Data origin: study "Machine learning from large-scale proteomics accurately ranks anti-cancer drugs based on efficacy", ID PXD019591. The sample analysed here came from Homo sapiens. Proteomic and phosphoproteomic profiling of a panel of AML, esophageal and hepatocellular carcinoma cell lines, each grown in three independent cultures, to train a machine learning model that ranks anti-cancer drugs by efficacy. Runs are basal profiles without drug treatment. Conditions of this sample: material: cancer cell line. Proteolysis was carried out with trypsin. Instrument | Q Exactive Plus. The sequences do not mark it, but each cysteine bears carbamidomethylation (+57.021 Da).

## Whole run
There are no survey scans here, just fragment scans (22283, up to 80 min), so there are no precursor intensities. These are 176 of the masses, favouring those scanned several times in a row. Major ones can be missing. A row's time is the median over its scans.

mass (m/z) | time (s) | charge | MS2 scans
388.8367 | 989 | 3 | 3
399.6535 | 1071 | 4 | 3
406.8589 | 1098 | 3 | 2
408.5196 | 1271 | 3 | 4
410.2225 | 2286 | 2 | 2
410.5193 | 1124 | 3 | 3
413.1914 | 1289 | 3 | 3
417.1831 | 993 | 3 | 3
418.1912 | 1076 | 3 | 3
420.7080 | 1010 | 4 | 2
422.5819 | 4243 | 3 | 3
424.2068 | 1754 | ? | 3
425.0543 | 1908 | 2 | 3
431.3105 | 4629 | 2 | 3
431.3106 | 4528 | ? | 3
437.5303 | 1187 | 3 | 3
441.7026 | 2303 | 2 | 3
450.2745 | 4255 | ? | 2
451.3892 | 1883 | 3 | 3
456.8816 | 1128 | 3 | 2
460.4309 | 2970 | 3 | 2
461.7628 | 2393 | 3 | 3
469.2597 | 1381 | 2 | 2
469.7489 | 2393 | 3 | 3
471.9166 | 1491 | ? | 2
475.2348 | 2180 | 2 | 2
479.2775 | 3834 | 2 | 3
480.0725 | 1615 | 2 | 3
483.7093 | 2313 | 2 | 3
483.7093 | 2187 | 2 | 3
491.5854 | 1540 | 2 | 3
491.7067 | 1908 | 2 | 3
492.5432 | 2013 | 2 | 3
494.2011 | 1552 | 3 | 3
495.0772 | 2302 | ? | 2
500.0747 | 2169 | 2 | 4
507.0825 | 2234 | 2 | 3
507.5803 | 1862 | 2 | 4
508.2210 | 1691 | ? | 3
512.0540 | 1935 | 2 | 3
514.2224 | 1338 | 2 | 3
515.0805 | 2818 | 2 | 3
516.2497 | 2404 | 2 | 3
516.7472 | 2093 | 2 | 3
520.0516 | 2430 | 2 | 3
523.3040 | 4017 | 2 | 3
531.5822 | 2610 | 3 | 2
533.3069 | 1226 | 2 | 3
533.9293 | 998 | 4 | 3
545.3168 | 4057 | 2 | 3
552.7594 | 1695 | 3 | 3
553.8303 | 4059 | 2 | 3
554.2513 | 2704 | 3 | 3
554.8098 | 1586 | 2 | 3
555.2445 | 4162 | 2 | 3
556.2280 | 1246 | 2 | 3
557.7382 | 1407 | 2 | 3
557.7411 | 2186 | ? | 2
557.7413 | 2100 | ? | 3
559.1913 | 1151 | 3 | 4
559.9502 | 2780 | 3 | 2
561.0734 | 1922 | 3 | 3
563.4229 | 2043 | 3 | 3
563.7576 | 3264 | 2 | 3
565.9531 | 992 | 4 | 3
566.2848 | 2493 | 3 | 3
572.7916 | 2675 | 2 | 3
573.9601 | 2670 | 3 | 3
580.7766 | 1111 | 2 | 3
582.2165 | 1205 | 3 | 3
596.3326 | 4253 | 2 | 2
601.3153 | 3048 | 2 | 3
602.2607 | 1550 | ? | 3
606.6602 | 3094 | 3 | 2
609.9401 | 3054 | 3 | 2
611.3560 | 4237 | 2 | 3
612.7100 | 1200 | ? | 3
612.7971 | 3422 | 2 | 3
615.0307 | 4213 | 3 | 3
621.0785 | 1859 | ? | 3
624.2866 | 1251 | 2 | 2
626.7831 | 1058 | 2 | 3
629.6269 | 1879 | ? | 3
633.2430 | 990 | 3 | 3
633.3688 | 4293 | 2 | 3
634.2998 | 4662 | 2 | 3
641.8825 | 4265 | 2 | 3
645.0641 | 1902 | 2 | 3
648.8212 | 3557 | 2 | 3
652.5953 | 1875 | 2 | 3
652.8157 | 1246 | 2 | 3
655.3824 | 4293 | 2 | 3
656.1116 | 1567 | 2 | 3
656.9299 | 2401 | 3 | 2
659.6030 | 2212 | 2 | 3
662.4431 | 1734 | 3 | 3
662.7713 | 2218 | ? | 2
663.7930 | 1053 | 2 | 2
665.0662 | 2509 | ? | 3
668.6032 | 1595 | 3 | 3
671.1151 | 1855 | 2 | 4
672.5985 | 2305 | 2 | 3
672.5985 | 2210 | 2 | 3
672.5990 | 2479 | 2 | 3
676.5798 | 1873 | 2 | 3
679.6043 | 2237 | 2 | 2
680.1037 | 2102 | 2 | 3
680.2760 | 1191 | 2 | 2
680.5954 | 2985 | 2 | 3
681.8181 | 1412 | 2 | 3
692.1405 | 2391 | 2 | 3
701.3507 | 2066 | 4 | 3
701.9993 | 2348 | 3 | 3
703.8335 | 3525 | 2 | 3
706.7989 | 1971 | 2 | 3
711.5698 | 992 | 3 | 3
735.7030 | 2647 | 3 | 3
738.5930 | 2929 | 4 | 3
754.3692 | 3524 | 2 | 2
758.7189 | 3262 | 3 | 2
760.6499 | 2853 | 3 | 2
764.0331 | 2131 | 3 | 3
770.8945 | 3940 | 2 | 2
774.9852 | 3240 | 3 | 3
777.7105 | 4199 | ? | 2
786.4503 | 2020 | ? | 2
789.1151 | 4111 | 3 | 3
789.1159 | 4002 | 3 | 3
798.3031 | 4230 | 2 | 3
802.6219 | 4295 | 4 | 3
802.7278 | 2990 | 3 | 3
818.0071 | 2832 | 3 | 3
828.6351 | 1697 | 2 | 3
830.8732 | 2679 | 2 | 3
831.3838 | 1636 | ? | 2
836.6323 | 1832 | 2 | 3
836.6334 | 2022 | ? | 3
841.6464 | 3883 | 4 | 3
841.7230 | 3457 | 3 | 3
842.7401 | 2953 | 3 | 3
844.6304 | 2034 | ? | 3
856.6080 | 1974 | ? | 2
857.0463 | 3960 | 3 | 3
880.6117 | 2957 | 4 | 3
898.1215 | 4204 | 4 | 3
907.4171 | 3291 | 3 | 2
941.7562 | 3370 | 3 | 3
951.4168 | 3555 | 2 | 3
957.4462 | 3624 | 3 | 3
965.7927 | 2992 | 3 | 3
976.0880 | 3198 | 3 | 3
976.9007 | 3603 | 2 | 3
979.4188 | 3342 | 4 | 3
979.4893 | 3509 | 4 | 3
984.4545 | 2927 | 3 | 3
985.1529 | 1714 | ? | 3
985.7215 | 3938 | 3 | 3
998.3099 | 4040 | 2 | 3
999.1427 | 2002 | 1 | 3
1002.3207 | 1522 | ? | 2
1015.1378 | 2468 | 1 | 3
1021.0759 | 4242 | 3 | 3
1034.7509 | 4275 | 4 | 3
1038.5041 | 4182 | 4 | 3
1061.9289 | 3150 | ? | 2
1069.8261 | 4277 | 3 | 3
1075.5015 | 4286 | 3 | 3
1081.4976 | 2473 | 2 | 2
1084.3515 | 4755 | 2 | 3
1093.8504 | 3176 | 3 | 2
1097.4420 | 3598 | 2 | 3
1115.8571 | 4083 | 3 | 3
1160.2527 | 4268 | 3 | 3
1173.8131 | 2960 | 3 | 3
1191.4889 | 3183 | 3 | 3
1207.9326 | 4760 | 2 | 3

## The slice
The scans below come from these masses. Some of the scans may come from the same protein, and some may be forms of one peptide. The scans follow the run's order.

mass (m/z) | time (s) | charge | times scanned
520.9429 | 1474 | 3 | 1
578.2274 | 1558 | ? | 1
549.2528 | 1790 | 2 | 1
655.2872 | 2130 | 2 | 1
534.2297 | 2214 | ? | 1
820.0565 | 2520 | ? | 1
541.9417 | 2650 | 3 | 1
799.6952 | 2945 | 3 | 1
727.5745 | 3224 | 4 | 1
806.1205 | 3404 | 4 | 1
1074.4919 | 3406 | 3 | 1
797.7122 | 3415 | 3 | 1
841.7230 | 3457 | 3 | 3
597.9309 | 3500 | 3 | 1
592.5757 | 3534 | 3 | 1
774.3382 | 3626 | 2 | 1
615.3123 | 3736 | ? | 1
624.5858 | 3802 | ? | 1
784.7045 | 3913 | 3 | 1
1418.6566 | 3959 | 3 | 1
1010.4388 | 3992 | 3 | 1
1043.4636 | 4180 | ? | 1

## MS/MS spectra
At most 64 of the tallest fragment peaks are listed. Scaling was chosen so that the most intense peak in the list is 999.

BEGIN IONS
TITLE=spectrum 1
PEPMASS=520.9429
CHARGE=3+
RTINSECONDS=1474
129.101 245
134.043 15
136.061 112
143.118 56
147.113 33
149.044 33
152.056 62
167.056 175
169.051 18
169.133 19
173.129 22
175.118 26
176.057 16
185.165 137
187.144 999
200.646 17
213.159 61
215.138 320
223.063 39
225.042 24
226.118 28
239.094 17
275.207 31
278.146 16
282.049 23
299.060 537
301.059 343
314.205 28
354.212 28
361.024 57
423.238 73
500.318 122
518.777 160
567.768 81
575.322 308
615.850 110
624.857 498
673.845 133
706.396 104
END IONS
Marked peaks: y1 147.113, y2 275.207, y4 500.318, y9 2+ 567.768, y11 2+ 673.845, b2 215.138, b3 314.205, y1-H2O 129.101, y6-H3PO4 706.396, y9-H3PO4 2+ 518.777, y10-H3PO4 2+ 575.322, y11-H3PO4 2+ 624.857, a2 187.144, internal-LV-CO 185.165, internal-LV 213.159, internal-PQ 226.118, internal-PQK 354.212
Candidate sequences:
#1 TLVLSDKHS(+79.97)PQKK 90%
#2 TLVLS(+79.97)DKHSPQKK 10%
Protein: Histone-lysine N-methyltransferase 2C (KMT2C, Q8NEZ4)

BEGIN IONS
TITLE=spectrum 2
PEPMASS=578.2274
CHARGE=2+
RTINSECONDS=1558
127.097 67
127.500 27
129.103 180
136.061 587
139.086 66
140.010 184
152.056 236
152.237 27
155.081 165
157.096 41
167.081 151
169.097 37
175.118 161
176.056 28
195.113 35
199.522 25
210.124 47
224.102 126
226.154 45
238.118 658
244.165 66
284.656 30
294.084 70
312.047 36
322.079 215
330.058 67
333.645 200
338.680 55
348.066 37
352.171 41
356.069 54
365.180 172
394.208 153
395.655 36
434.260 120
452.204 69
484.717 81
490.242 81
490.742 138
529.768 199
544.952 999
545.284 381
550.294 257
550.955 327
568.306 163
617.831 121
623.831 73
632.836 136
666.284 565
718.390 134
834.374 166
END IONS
Marked peaks: y2 244.165, y6 666.284, y6 2+ 333.645, y8 834.374, b2 155.081, b3 322.079, y1-H2O 129.103, y2-H2O 226.154, y6-H3PO4 568.306, y6-H3PO4 2+ 284.656, y9-H3PO4 2+ 452.204, b3-H3PO4 224.102, a3 294.084
Candidate sequences:
#1 GPS(+79.97)PAPASS(+79.97)PK 80%
#2 GPS(+79.97)PAPAS(+79.97)SPK 10%
Protein: Splicing factor, arginine/serine-rich 19 (SCAF1, Q9H7N4)

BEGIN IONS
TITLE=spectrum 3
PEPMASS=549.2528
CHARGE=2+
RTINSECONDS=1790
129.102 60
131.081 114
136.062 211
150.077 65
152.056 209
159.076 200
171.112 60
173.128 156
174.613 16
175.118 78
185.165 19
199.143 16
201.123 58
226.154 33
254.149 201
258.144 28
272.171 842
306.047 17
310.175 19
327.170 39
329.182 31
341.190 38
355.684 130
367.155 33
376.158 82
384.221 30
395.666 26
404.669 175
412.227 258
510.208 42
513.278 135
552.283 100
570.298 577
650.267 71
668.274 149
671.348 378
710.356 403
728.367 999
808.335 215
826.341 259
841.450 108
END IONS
Marked peaks: y1 175.118, y2 272.171, y4 510.208, y6 668.274, b2 159.076, b4 329.182, b9 826.341, y3-H3PO4 341.190, y4-H3PO4 412.227, y5-H3PO4 513.278, y6-H2O 650.267, y7-H3PO4 671.348, y7-H2O 2+ 376.158, y8-H2O 2+ 404.669, y9-H3PO4 841.450, b3-H2O 254.149, a2 131.081, internal-LG 171.112, internal-SL-CO 173.128, internal-SL 201.123, internal-SLG 258.144
Candidate sequences:
#1 ASLGTGTAS(+79.97)PR 99%
Protein: Bridging integrator 2 (BIN2, Q9UBW5)

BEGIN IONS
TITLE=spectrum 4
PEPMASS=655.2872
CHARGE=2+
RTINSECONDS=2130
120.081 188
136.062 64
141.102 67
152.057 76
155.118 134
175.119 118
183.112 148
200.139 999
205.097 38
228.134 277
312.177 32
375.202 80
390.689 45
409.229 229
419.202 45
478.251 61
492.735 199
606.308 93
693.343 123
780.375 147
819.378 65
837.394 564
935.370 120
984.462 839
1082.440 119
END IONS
Marked peaks: y1 175.119, y2 312.177, y3 409.229, y8 935.370, y9 1082.440, b2 228.134, b3 375.202, y4-H3PO4 478.251, y6-H3PO4 693.343, y7-H3PO4 780.375, y7-H3PO4 2+ 390.689, y8-H3PO4 837.394, y8-H3PO4 2+ 419.202, y9-H3PO4 984.462, y9-H3PO4 2+ 492.735, a2 200.139, internal-FG 205.097, imm. F 120.081
Candidate sequences:
#1 NIFGSSQS(+79.97)PHR 98%
Protein: Ras-related protein Rab-44 (RAB44, Q7Z6P3)

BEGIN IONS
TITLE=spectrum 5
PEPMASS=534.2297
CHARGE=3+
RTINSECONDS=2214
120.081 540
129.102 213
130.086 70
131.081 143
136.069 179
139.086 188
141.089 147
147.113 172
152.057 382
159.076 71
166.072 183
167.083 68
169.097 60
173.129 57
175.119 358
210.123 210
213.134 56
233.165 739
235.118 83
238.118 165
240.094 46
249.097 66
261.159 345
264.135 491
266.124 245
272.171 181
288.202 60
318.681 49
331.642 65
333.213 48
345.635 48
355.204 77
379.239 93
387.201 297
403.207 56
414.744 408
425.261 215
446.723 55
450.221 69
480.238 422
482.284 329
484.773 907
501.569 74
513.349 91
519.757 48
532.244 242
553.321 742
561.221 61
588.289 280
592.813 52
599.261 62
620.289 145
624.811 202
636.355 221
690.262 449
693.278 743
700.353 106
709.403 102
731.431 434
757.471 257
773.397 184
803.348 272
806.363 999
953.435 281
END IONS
Marked peaks: y1 175.119, y2 288.202, y3 425.261, y3 2+ 213.134, y4 482.284, y5 553.321, y6 700.353, y10 2+ 620.289, y6-CH4SO 636.355, y10-CH4SO 2+ 588.289, b2-H3PO4 167.083, b3-H3PO4 264.135, b5-H3PO4 561.221, b6-H3PO4 690.262, b6-H3PO4 2+ 345.635, b7-H3PO4 803.348, precursor-H3PO4 3+ 501.569, internal-AGH 266.124
Candidate sequences:
#1 S(+79.97)PPHCELM(+15.99)AGHLR 99%
Protein: Calcium homeostasis endoplasmic reticulum protein (CHERP, Q8IWX8)

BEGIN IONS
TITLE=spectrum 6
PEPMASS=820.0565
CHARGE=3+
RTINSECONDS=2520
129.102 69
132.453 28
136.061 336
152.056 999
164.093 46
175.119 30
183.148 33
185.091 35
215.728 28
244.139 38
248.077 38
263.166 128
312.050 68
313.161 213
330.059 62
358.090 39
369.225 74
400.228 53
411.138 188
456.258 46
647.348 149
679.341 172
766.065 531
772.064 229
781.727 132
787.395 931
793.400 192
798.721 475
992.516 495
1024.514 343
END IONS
Marked peaks: y1 175.119, y3 369.225, y4 2+ 263.166, y12 2+ 679.341, y19 2+ 1024.514, b2 244.139, b3 411.138, y12-CH4SO 2+ 647.348, y19-CH4SO 2+ 992.516, b3-H3PO4 313.161, precursor-H3PO4 3+ 787.395, precursor-CH4SO 3+ 798.721
Candidate sequences:
#1 SRS(+79.97)PGPPQVDGTPTM(+15.99)SLERPPR 90%
Protein: Phosphoinositide 3-kinase adapter protein 1 (PIK3AP1, Q6ZUJ8)

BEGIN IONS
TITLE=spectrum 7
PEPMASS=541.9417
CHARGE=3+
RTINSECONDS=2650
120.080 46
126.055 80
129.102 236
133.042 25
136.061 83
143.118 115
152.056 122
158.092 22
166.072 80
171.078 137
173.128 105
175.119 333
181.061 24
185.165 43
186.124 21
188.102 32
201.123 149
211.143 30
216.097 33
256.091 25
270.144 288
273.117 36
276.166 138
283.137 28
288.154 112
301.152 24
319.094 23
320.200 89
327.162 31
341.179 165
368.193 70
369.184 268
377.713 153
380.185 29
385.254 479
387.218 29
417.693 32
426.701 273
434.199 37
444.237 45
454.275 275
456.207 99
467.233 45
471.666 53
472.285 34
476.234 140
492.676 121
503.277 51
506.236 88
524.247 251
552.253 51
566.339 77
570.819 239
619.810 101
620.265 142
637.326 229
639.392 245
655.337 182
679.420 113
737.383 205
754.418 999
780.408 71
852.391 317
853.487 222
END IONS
Marked peaks: y1 175.119, y3 385.254, y4 472.285, y11 2+ 619.810, b2 216.097, b3 273.117, b8 852.391, y1-NH3 158.092, y4-H2O 454.275, y6-H2O 639.392, y6-H2O 2+ 320.200, y7-H2O 2+ 377.713, y8-H2O 853.487, y11-H3PO4 2+ 570.819, b3-NH3 256.091, b4-H2O 368.193, b7-H3PO4 655.337, b8-H3PO4 754.418, a2 188.102, internal-SL-CO 173.128, internal-GK 186.124, internal-SL 201.123, internal-PI 211.143, internal-N(+0.98)GK 301.152
Candidate sequences:
#1 QSGLS(+79.97)SLVN(+0.98)GKSPIR 40%
Protein: E3 ubiquitin-protein ligase TRIM33 (TRIM33, Q9UPN9), if the peptide is right

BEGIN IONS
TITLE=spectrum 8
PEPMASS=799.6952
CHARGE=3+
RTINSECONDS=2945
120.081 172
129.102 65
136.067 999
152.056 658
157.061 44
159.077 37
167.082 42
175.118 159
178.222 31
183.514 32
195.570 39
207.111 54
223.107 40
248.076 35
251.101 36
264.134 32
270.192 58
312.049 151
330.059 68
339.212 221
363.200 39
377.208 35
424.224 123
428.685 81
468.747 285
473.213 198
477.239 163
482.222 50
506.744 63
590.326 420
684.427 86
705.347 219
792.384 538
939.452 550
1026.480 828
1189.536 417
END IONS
Marked peaks: y1 175.118, y3 363.200, y4 477.239, y5 590.326, y6 705.347, y7 792.384, y8 939.452, y9 1026.480, y10 1189.536, b2 270.192, b9 2+ 482.222, b3-H3PO4 339.212, b9-H2O 2+ 473.213, b10-H3PO4 2+ 468.747, internal-SA 159.077, internal-SY-CO 223.107, internal-SY 251.101, imm. F 120.081
Candidate sequences:
#1 RLS(+79.97)PPSSSAASSYSFSDLNSTR 75%
#2 RLSPPSS(+79.97)SAASSYSFSDLNSTR 5%
#3 RLSPPS(+79.97)SSAASSYSFSDLNSTR 5%
#4 RLSPPSSS(+79.97)AASSYSFSDLNSTR 5%
Protein: Emerin (EMD, P50402)

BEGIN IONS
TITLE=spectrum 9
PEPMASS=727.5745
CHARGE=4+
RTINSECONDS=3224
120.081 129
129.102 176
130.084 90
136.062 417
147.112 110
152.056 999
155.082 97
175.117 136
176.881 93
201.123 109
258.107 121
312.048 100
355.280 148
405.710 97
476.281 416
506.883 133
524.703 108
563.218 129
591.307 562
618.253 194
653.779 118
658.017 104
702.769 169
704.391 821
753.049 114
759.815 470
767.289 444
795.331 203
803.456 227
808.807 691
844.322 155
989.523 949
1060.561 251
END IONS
Marked peaks: y1 175.117, y4 476.281, y5 591.307, y6 704.391, y7 803.456, y9 989.523, y10 1060.561, b12 2+ 702.769, b13 2+ 767.289, b11-H3PO4 2+ 618.253, b12-H3PO4 2+ 653.779, b14-H2O 2+ 808.807, b15-H2O 2+ 844.322, internal-AGE 258.107
Candidate sequences:
#1 HMLTHTDS(+79.97)QSDAETAAAAGEVLDLTSR 30%
#2 HMLTHTDSQS(+79.97)DAETAAAAGEVLDLTSR 25%
#3 HMLTHT(+79.97)DSQSDAETAAAAGEVLDLTSR 15%
#4 HMLT(+79.97)HTDSQSDAETAAAAGEVLDLTSR 15%
Protein: Ras-responsive element-binding protein 1 (RREB1, Q92766)

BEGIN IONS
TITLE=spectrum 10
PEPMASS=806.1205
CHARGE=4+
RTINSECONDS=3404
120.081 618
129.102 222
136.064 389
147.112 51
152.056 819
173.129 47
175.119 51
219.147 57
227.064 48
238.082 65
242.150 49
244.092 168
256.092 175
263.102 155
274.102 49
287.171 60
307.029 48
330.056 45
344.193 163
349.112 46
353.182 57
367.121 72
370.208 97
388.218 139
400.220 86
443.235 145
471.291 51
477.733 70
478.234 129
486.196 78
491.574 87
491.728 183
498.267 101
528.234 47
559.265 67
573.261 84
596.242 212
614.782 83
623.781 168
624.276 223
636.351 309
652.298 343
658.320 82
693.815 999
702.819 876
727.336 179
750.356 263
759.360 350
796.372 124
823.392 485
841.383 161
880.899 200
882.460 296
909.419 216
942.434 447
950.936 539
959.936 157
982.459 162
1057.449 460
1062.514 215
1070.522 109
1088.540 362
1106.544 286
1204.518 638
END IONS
Marked peaks: y1 147.112, y4 486.196, y6 727.336, y7 841.383, y8 942.434, y9 1057.449, y10 1204.518, b4 400.220, b6 636.351, b7 796.372, b8 982.459, b8 2+ 491.728, b9 2+ 573.261, b10 2+ 623.781, b11 2+ 652.298, b12 2+ 702.819, b13 2+ 759.360, b14 2+ 823.392, b15 2+ 880.899, b16 2+ 909.419, b17 2+ 959.936, y1-H2O 129.102, y3-H3PO4 287.171, y4-H3PO4 388.218, y5-H2O 596.242, y10-H3PO4 1106.544, b10-H2O 2+ 614.782, b12-H2O 2+ 693.815, b13-H2O 2+ 750.356, b17-H2O 2+ 950.936, internal-LQ 242.150, internal-QD 244.092, internal-DGT-H2O 256.092, internal-FD 263.102, internal-DGT 274.102, imm. F 120.081
Candidate sequences:
#1 KGDVVHCWYTGTLQDGTVFDTNIQTS(+79.97)AK 90%
#2 KGDVVHCWYTGTLQDGTVFDTNIQT(+79.97)SAK 10%
Protein: Peptidyl-prolyl cis-trans isomerase FKBP3 (FKBP3, Q00688)

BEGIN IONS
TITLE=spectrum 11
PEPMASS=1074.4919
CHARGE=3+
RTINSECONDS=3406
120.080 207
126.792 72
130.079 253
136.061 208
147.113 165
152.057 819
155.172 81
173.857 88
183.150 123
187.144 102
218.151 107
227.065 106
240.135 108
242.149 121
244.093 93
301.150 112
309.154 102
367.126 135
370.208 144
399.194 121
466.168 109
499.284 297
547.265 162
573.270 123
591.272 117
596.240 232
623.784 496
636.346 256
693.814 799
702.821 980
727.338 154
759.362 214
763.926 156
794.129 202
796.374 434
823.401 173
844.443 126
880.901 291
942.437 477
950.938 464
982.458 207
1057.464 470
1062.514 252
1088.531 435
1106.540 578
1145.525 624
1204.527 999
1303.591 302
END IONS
The same neutral mass as scan 10, in a different charge state and at about the same time. The peaks in common include scan 10's b13 2+, b14 2+, b15 2+, y1, y6, y8, y9 and y10.
Marked peaks: y1 147.113, y2 218.151, y6 727.338, y8 942.437, y9 1057.464, y10 1204.527, b3 301.150, b5 499.284, b6 636.346, b7 796.374, b8 982.458, b9 1145.525, b9 2+ 573.270, b10 2+ 623.784, b11 1303.591, b12 2+ 702.821, b13 2+ 759.362, b14 2+ 823.401, b15 2+ 880.901, y5-H2O 596.240, y8-H3PO4 844.443, y10-H3PO4 1106.540, b12-H2O 2+ 693.814, b17-H2O 2+ 950.938, internal-LQ 242.149, internal-QD 244.093, imm. F 120.080
Candidate sequences:
#1 KGDVVHCWYTGTLQDGTVFDTNIQTS(+79.97)AK 70%
#2 KGDVVHCWYTGTLQDGTVFDTNIQT(+79.97)SAK 30%
Protein: Peptidyl-prolyl cis-trans isomerase FKBP3 (FKBP3, Q00688)

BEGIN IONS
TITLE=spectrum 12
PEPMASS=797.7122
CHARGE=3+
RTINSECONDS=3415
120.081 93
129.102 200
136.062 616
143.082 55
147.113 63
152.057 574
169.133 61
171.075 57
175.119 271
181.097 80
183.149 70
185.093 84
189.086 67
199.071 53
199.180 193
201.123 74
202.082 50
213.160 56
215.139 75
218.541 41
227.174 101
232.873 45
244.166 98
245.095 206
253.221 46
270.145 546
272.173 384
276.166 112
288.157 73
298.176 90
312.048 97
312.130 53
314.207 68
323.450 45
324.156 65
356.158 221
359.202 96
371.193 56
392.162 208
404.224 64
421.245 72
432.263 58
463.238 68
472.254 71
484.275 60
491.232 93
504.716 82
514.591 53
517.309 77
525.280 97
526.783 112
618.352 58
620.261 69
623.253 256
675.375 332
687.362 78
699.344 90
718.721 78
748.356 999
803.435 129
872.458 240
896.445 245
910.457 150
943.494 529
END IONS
Marked peaks: y1 175.119, y2 276.166, y3 404.224, y4 517.309, y5 618.352, y6 675.375, y7 803.435, b2 189.086, b3 288.157, y8-H3PO4 872.458, y9-H3PO4 943.494, y9-H3PO4 2+ 472.254, y16-H3PO4 2+ 896.445, b2-H2O 171.075, b3-H2O 270.145, b5-H2O 484.275, internal-TVL 314.207, internal-PM(+15.99)F 392.162, internal-PM(+15.99)FV 491.232, imm. F 120.081
Candidate sequences:
#1 STVLTPM(+15.99)FVETQAS(+79.97)QGTLQTR 99%
Protein: DNA-dependent protein kinase catalytic subunit (PRKDC, P78527)

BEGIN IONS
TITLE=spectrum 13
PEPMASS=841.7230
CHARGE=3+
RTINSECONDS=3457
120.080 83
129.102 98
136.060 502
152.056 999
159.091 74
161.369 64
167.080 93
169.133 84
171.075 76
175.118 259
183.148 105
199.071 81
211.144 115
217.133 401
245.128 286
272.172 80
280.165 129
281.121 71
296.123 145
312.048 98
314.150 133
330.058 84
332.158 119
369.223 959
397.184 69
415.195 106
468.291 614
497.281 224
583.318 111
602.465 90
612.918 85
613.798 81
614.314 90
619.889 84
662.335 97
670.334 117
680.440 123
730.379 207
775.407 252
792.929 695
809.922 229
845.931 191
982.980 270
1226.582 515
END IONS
Marked peaks: y1 175.118, y2 272.172, y3 369.223, y4 468.291, y5 583.318, y6 730.379, y11 1226.582, y11 2+ 613.798, y12 2+ 670.334, y14 2+ 775.407, y15-H3PO4 2+ 809.922, b2-H2O 199.071, b3-H2O 296.123, internal-PL-CO 183.148, internal-PL 211.144, internal-PF-CO 217.133, internal-PF 245.128, internal-SPF-H2O 314.150, internal-SPF 332.158, imm. F 120.080
Candidate sequences:
#1 ESPFSTSAS(+79.97)PLLSGSQHFDVPPR 95%
Protein: Exportin-1 (XPO1, O14980)

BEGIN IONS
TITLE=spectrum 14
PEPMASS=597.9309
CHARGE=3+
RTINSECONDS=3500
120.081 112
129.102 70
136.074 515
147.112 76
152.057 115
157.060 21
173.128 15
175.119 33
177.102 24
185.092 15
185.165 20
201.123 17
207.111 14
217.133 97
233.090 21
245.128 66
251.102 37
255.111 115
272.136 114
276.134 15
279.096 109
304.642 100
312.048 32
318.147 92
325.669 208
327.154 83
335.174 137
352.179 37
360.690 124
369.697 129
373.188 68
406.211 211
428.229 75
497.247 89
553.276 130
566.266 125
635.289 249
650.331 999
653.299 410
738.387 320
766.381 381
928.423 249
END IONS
Marked peaks: y1 147.112, y3 335.174, y4 406.211, y5 553.276, y6 650.331, y6 2+ 325.669, y8 928.423, b2 272.136, b4 497.247, y1-H2O 129.102, y3-NH3 318.147, b2-NH3 255.111, b5-H3PO4 566.266, b6-H3PO4 653.299, b6-H3PO4 2+ 327.154, b7-H3PO4 766.381, internal-SI-CO 173.128, internal-SI 201.123, internal-PF-CO 217.133, internal-PF 245.128, internal-YD-CO 251.102, internal-FAG 276.134, internal-YD 279.096, internal-PFAG 373.188, imm. F 120.081, imm. Y 136.074
Candidate sequences:
#1 DRPQS(+79.97)SIYDPFAGMK 75%
#2 DRPQSS(+79.97)IYDPFAGMK 25%
Protein: Phosphoinositide 3-kinase adapter protein 1 (PIK3AP1, Q6ZUJ8)

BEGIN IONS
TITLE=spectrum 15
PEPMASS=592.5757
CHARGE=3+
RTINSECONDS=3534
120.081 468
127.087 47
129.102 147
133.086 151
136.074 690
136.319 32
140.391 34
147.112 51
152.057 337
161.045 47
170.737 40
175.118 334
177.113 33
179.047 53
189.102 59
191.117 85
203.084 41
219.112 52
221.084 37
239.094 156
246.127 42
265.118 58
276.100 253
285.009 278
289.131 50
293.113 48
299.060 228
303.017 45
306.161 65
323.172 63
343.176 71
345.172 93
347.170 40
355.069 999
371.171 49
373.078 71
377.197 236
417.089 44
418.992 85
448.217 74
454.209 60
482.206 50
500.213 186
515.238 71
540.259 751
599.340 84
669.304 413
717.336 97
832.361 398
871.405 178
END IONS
Marked peaks: y1 175.118, y2 306.161, y3 377.197, y3 2+ 189.102, y4 540.259, y5 669.304, y6 832.361, b2 219.112, b3 347.170, y2-NH3 289.131, b7-H3PO4 717.336, a2 191.117, internal-AM 203.084, internal-EY-CO 265.118, internal-EY 293.113, imm. F 120.081, imm. Y 136.074
Candidate sequences:
#1 FAQPGS(+79.97)FEYEYAMR 99%
Protein: Non-POU domain-containing octamer-binding protein (NONO, Q15233)

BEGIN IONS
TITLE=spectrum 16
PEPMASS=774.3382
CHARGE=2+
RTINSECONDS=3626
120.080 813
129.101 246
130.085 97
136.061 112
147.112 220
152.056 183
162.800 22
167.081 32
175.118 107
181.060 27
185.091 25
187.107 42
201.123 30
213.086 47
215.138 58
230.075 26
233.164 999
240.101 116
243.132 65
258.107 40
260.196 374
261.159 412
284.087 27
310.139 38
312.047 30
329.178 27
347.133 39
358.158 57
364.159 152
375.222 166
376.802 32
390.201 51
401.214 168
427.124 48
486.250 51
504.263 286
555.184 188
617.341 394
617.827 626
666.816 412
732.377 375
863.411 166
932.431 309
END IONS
Marked peaks: y1 147.112, y2 260.196, y3 375.222, y4 504.263, y5 617.341, y6 732.377, y7 863.411, b2 261.159, b3 390.201, y1-H2O 129.101, y1-NH3 130.085, y4-H2O 486.250, y8-H3PO4 932.431, a2 233.164, internal-LE-CO 215.138, internal-LE 243.132, internal-EQ 258.107, internal-DIE 358.158, imm. F 120.080
Candidate sequences:
#1 FLEQS(+79.97)MDIEDLK 99%
Protein: Chromosome-associated kinesin KIF4A (KIF4A, O95239) (or a close relative)

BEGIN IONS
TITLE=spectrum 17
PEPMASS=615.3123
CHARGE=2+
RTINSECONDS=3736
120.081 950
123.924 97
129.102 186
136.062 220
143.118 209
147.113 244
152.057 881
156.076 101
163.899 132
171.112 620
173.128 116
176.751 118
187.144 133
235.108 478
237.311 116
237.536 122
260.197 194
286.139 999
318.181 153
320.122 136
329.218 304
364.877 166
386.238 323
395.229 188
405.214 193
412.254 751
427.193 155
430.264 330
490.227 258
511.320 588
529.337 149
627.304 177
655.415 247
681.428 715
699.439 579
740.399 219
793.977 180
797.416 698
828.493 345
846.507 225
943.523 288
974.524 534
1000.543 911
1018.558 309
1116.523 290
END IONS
Marked peaks: y1 147.113, y2 260.197, y3 427.193, y5 627.304, y6 740.399, y7 797.416, y10 1116.523, b2 171.112, b3 286.139, b5 490.227, y1-H2O 129.102, y3-H3PO4 329.218, y4-H3PO4 430.264, y5-H3PO4 529.337, y7-H3PO4 699.439, y8-H3PO4 846.507, y10-H3PO4 1018.558, a2 143.118, internal-FGL 318.181, internal-GDF 320.122, imm. F 120.081
Candidate sequences:
#1 IGDFGLVTS(+79.97)LK 98%
Protein: Interferon-induced, double-stranded RNA-activated protein kinase (EIF2AK2, P19525)

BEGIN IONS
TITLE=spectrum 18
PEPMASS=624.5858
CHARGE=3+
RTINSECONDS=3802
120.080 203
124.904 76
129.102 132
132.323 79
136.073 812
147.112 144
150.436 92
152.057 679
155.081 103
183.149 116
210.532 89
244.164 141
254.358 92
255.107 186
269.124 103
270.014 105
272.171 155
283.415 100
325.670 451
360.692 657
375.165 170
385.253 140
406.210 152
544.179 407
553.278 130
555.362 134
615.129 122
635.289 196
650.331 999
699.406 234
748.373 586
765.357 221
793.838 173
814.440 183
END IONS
Marked peaks: y1 147.112, y4 406.210, y5 553.278, y6 650.331, y6 2+ 325.670, y7 765.357, y1-H2O 129.102, b2-NH3 255.107, imm. F 120.080, imm. Y 136.073
Candidate sequences:
#1 DRPQS(+79.97)S(+79.97)IYDPFAGMK 55%
#2 DRPQSS(+79.97)IY(+79.97)DPFAGMK 20%
#3 DRPQS(+79.97)SIY(+79.97)DPFAGMK 15%
Protein: Phosphoinositide 3-kinase adapter protein 1 (PIK3AP1, Q6ZUJ8)

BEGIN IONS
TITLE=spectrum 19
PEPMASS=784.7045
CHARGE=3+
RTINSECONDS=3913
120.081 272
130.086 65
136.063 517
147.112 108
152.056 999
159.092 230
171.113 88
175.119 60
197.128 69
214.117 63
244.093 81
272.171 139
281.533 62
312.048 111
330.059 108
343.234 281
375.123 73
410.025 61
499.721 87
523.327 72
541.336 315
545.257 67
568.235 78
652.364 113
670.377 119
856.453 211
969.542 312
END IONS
Marked peaks: y1 147.112, y3 343.234, y5 541.336, y6 670.377, y7 856.453, y8 969.542, y1-NH3 130.086, y5-H2O 523.327, y6-H2O 652.364, b3-H3PO4 244.093, internal-PV 197.128, imm. W 159.092
Candidate sequences:
#1 SSS(+79.97)PSASLTENELLWEPTPVK 45%
#2 S(+79.97)SSPSASLTENELLWEPTPVK 10%
#3 SS(+79.97)SPSASLTENELLWEPTPVK 10%
#4 SSSPSAS(+79.97)LTENELLWEPTPVK 10%
Protein: Isoform 3 of Histone-lysine N-methyltransferase NSD2 (NSD2, O96028-3), if the peptide is right

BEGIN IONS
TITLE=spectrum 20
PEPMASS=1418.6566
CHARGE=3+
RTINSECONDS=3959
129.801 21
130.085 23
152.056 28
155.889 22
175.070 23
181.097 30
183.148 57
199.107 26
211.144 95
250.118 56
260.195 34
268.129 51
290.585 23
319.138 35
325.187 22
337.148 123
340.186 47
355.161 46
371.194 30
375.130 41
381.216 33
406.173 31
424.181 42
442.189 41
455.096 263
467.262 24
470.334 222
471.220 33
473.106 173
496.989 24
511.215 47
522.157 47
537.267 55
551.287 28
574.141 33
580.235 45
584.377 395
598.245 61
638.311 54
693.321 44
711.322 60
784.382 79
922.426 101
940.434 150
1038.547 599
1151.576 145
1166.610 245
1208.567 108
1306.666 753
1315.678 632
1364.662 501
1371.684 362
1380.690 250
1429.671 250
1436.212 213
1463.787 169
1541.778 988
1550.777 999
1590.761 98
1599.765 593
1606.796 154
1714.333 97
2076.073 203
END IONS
Marked peaks: y2 260.195, y4 470.334, y5 584.377, y11 1166.610, y14 1463.787, y19 2076.073, y19 2+ 1038.547, y25 2+ 1364.662, y29 2+ 1599.765, y31 2+ 1714.333, b2 175.070, y1-NH3 130.085, y25-H3PO4 2+ 1315.678, y29-H3PO4 2+ 1550.777, y29-H2O 2+ 1590.761, b5-H3PO4 442.189, b5-H2O 522.157, internal-PT-H2O 181.097, internal-PI-CO 183.148, internal-PT 199.107, internal-PI 211.144, internal-NPL 325.187, internal-PIE 340.186
Candidate sequences:
#1 SSS(+79.97)PTSSLTQPIEMPTLSSS(+79.97)PTEERPTVGPGQQDNPLLK 40%
#2 SSS(+79.97)PTSSLTQPIEMPTLS(+79.97)SSPTEERPTVGPGQQDNPLLK 15%
#3 SSS(+79.97)PTSSLTQPIEMPTLSS(+79.97)SPTEERPTVGPGQQDNPLLK 10%
#4 SSS(+79.97)PTSSLTQPIEMPT(+79.97)LSSSPTEERPTVGPGQQDNPLLK 5%
Protein: Lysine-specific demethylase 3B (KDM3B, Q7LBC6), if the peptide is right

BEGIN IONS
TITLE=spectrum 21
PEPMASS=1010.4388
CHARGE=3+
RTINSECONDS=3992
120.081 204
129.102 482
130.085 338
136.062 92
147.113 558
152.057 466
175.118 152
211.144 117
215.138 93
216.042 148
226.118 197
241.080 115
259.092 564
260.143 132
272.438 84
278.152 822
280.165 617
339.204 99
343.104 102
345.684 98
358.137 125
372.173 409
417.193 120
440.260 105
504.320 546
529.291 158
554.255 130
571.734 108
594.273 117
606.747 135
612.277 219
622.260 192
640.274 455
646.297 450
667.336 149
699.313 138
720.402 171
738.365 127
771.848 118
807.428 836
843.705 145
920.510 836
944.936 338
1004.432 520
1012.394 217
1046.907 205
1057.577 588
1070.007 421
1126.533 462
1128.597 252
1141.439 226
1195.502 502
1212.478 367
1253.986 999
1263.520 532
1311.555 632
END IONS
Marked peaks: y1 147.113, y2 278.152, y4 504.320, y6 720.402, y7 807.428, y8 920.510, y9 1057.577, y9 2+ 529.291, y10 1128.597, y16 2+ 944.936, y21 2+ 1195.502, b2 259.092, b3 372.173, b5 640.274, b10 1141.439, b11 1212.478, b11 2+ 606.747, b12 1311.555, b22 2+ 1263.520, y1-H2O 129.102, y1-NH3 130.085, y2-H2O 260.143, b2-H2O 241.080, b5-H2O 622.260, a5 612.277, precursor-H2O 3+ 1004.432
Candidate sequences:
#1 EELMHGEEADAVYES(+79.97)MAHLSTDLLMK 50%
#2 EELMHGEEADAVY(+79.97)ESMAHLSTDLLMK 45%
Protein: Phosphoinositide 3-kinase adapter protein 1 (PIK3AP1, Q6ZUJ8)

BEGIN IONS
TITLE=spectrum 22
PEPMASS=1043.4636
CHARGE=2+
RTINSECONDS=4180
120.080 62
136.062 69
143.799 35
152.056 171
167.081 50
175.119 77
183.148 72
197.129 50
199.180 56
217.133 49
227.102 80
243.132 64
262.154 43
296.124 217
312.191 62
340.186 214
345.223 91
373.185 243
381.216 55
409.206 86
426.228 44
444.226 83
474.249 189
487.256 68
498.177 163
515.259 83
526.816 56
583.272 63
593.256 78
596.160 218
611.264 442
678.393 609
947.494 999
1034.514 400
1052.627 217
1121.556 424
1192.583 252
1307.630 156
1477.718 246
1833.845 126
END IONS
Marked peaks: y1 175.119, y2 262.154, y9 1121.556, b2 243.132, b10 1307.630, imm. F 120.080
Candidate sequences:
#1 IEDYFHCKITNVHS(+79.97)SR 55%
#2 IEDYFHCKIT(+79.97)NVHSSR 5%
Protein: Isoform 3 of Tudor domain-containing protein 7 (TDRD7, Q8NHU6-3), if the peptide is right

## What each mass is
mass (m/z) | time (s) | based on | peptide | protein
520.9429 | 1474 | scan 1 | TLVLSDKHS(+79.97)PQKK (site uncertain) | KMT2C
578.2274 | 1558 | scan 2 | GPS(+79.97)PAPASS(+79.97)PK (site uncertain) | SCAF1
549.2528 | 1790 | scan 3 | ASLGTGTAS(+79.97)PR | BIN2
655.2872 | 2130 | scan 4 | NIFGSSQS(+79.97)PHR | RAB44
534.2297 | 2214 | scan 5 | S(+79.97)PPHCELM(+15.99)AGHLR | CHERP
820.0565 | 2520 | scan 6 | SRS(+79.97)PGPPQVDGTPTM(+15.99)SLERPPR | PIK3AP1
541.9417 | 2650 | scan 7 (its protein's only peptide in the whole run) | QSGLS(+79.97)SLVN(+0.98)GKSPIR (only a guess) | TRIM33, if the peptide is right (rests on one peptide)
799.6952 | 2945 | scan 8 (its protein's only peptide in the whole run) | RLS(+79.97)PPSSSAASSYSFSDLNSTR (site uncertain) | EMD (rests on one peptide)
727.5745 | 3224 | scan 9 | HMLTHTDS(+79.97)QSDAETAAAAGEVLDLTSR (site uncertain) | RREB1
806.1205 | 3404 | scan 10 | KGDVVHCWYTGTLQDGTVFDTNIQTS(+79.97)AK (site uncertain) | FKBP3
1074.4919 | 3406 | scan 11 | KGDVVHCWYTGTLQDGTVFDTNIQTS(+79.97)AK (site uncertain) | FKBP3
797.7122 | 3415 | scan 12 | STVLTPM(+15.99)FVETQAS(+79.97)QGTLQTR | PRKDC
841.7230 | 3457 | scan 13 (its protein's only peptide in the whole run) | ESPFSTSAS(+79.97)PLLSGSQHFDVPPR | XPO1 (rests on one peptide)
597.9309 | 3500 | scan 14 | DRPQS(+79.97)SIYDPFAGMK (site uncertain) | PIK3AP1
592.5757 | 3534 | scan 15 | FAQPGS(+79.97)FEYEYAMR | NONO
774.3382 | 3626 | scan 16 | FLEQS(+79.97)MDIEDLK | KIF4A (or a close relative)
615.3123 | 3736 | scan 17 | IGDFGLVTS(+79.97)LK | EIF2AK2
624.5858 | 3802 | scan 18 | DRPQS(+79.97)S(+79.97)IYDPFAGMK (site uncertain) | PIK3AP1
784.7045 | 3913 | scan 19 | SSS(+79.97)PSASLTENELLWEPTPVK (only a guess) | NSD2, if the peptide is right
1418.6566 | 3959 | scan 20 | SSS(+79.97)PTSSLTQPIEMPTLSSS(+79.97)PTEERPTVGPGQQDNPLLK (only a guess) | KDM3B, if the peptide is right
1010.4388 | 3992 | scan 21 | EELMHGEEADAVYES(+79.97)MAHLSTDLLMK (site uncertain) | PIK3AP1
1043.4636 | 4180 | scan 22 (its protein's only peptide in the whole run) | IEDYFHCKITNVHS(+79.97)SR (uncertain) | TDRD7, if the peptide is right (rests on one peptide)

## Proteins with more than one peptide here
- Scans 6, 14, 18 and 21: 3 peptides of Phosphoinositide 3-kinase adapter protein 1 (PIK3AP1, Q6ZUJ8). These scans cover residues 407-432, 587-601 and 757-778 of its 805 residues.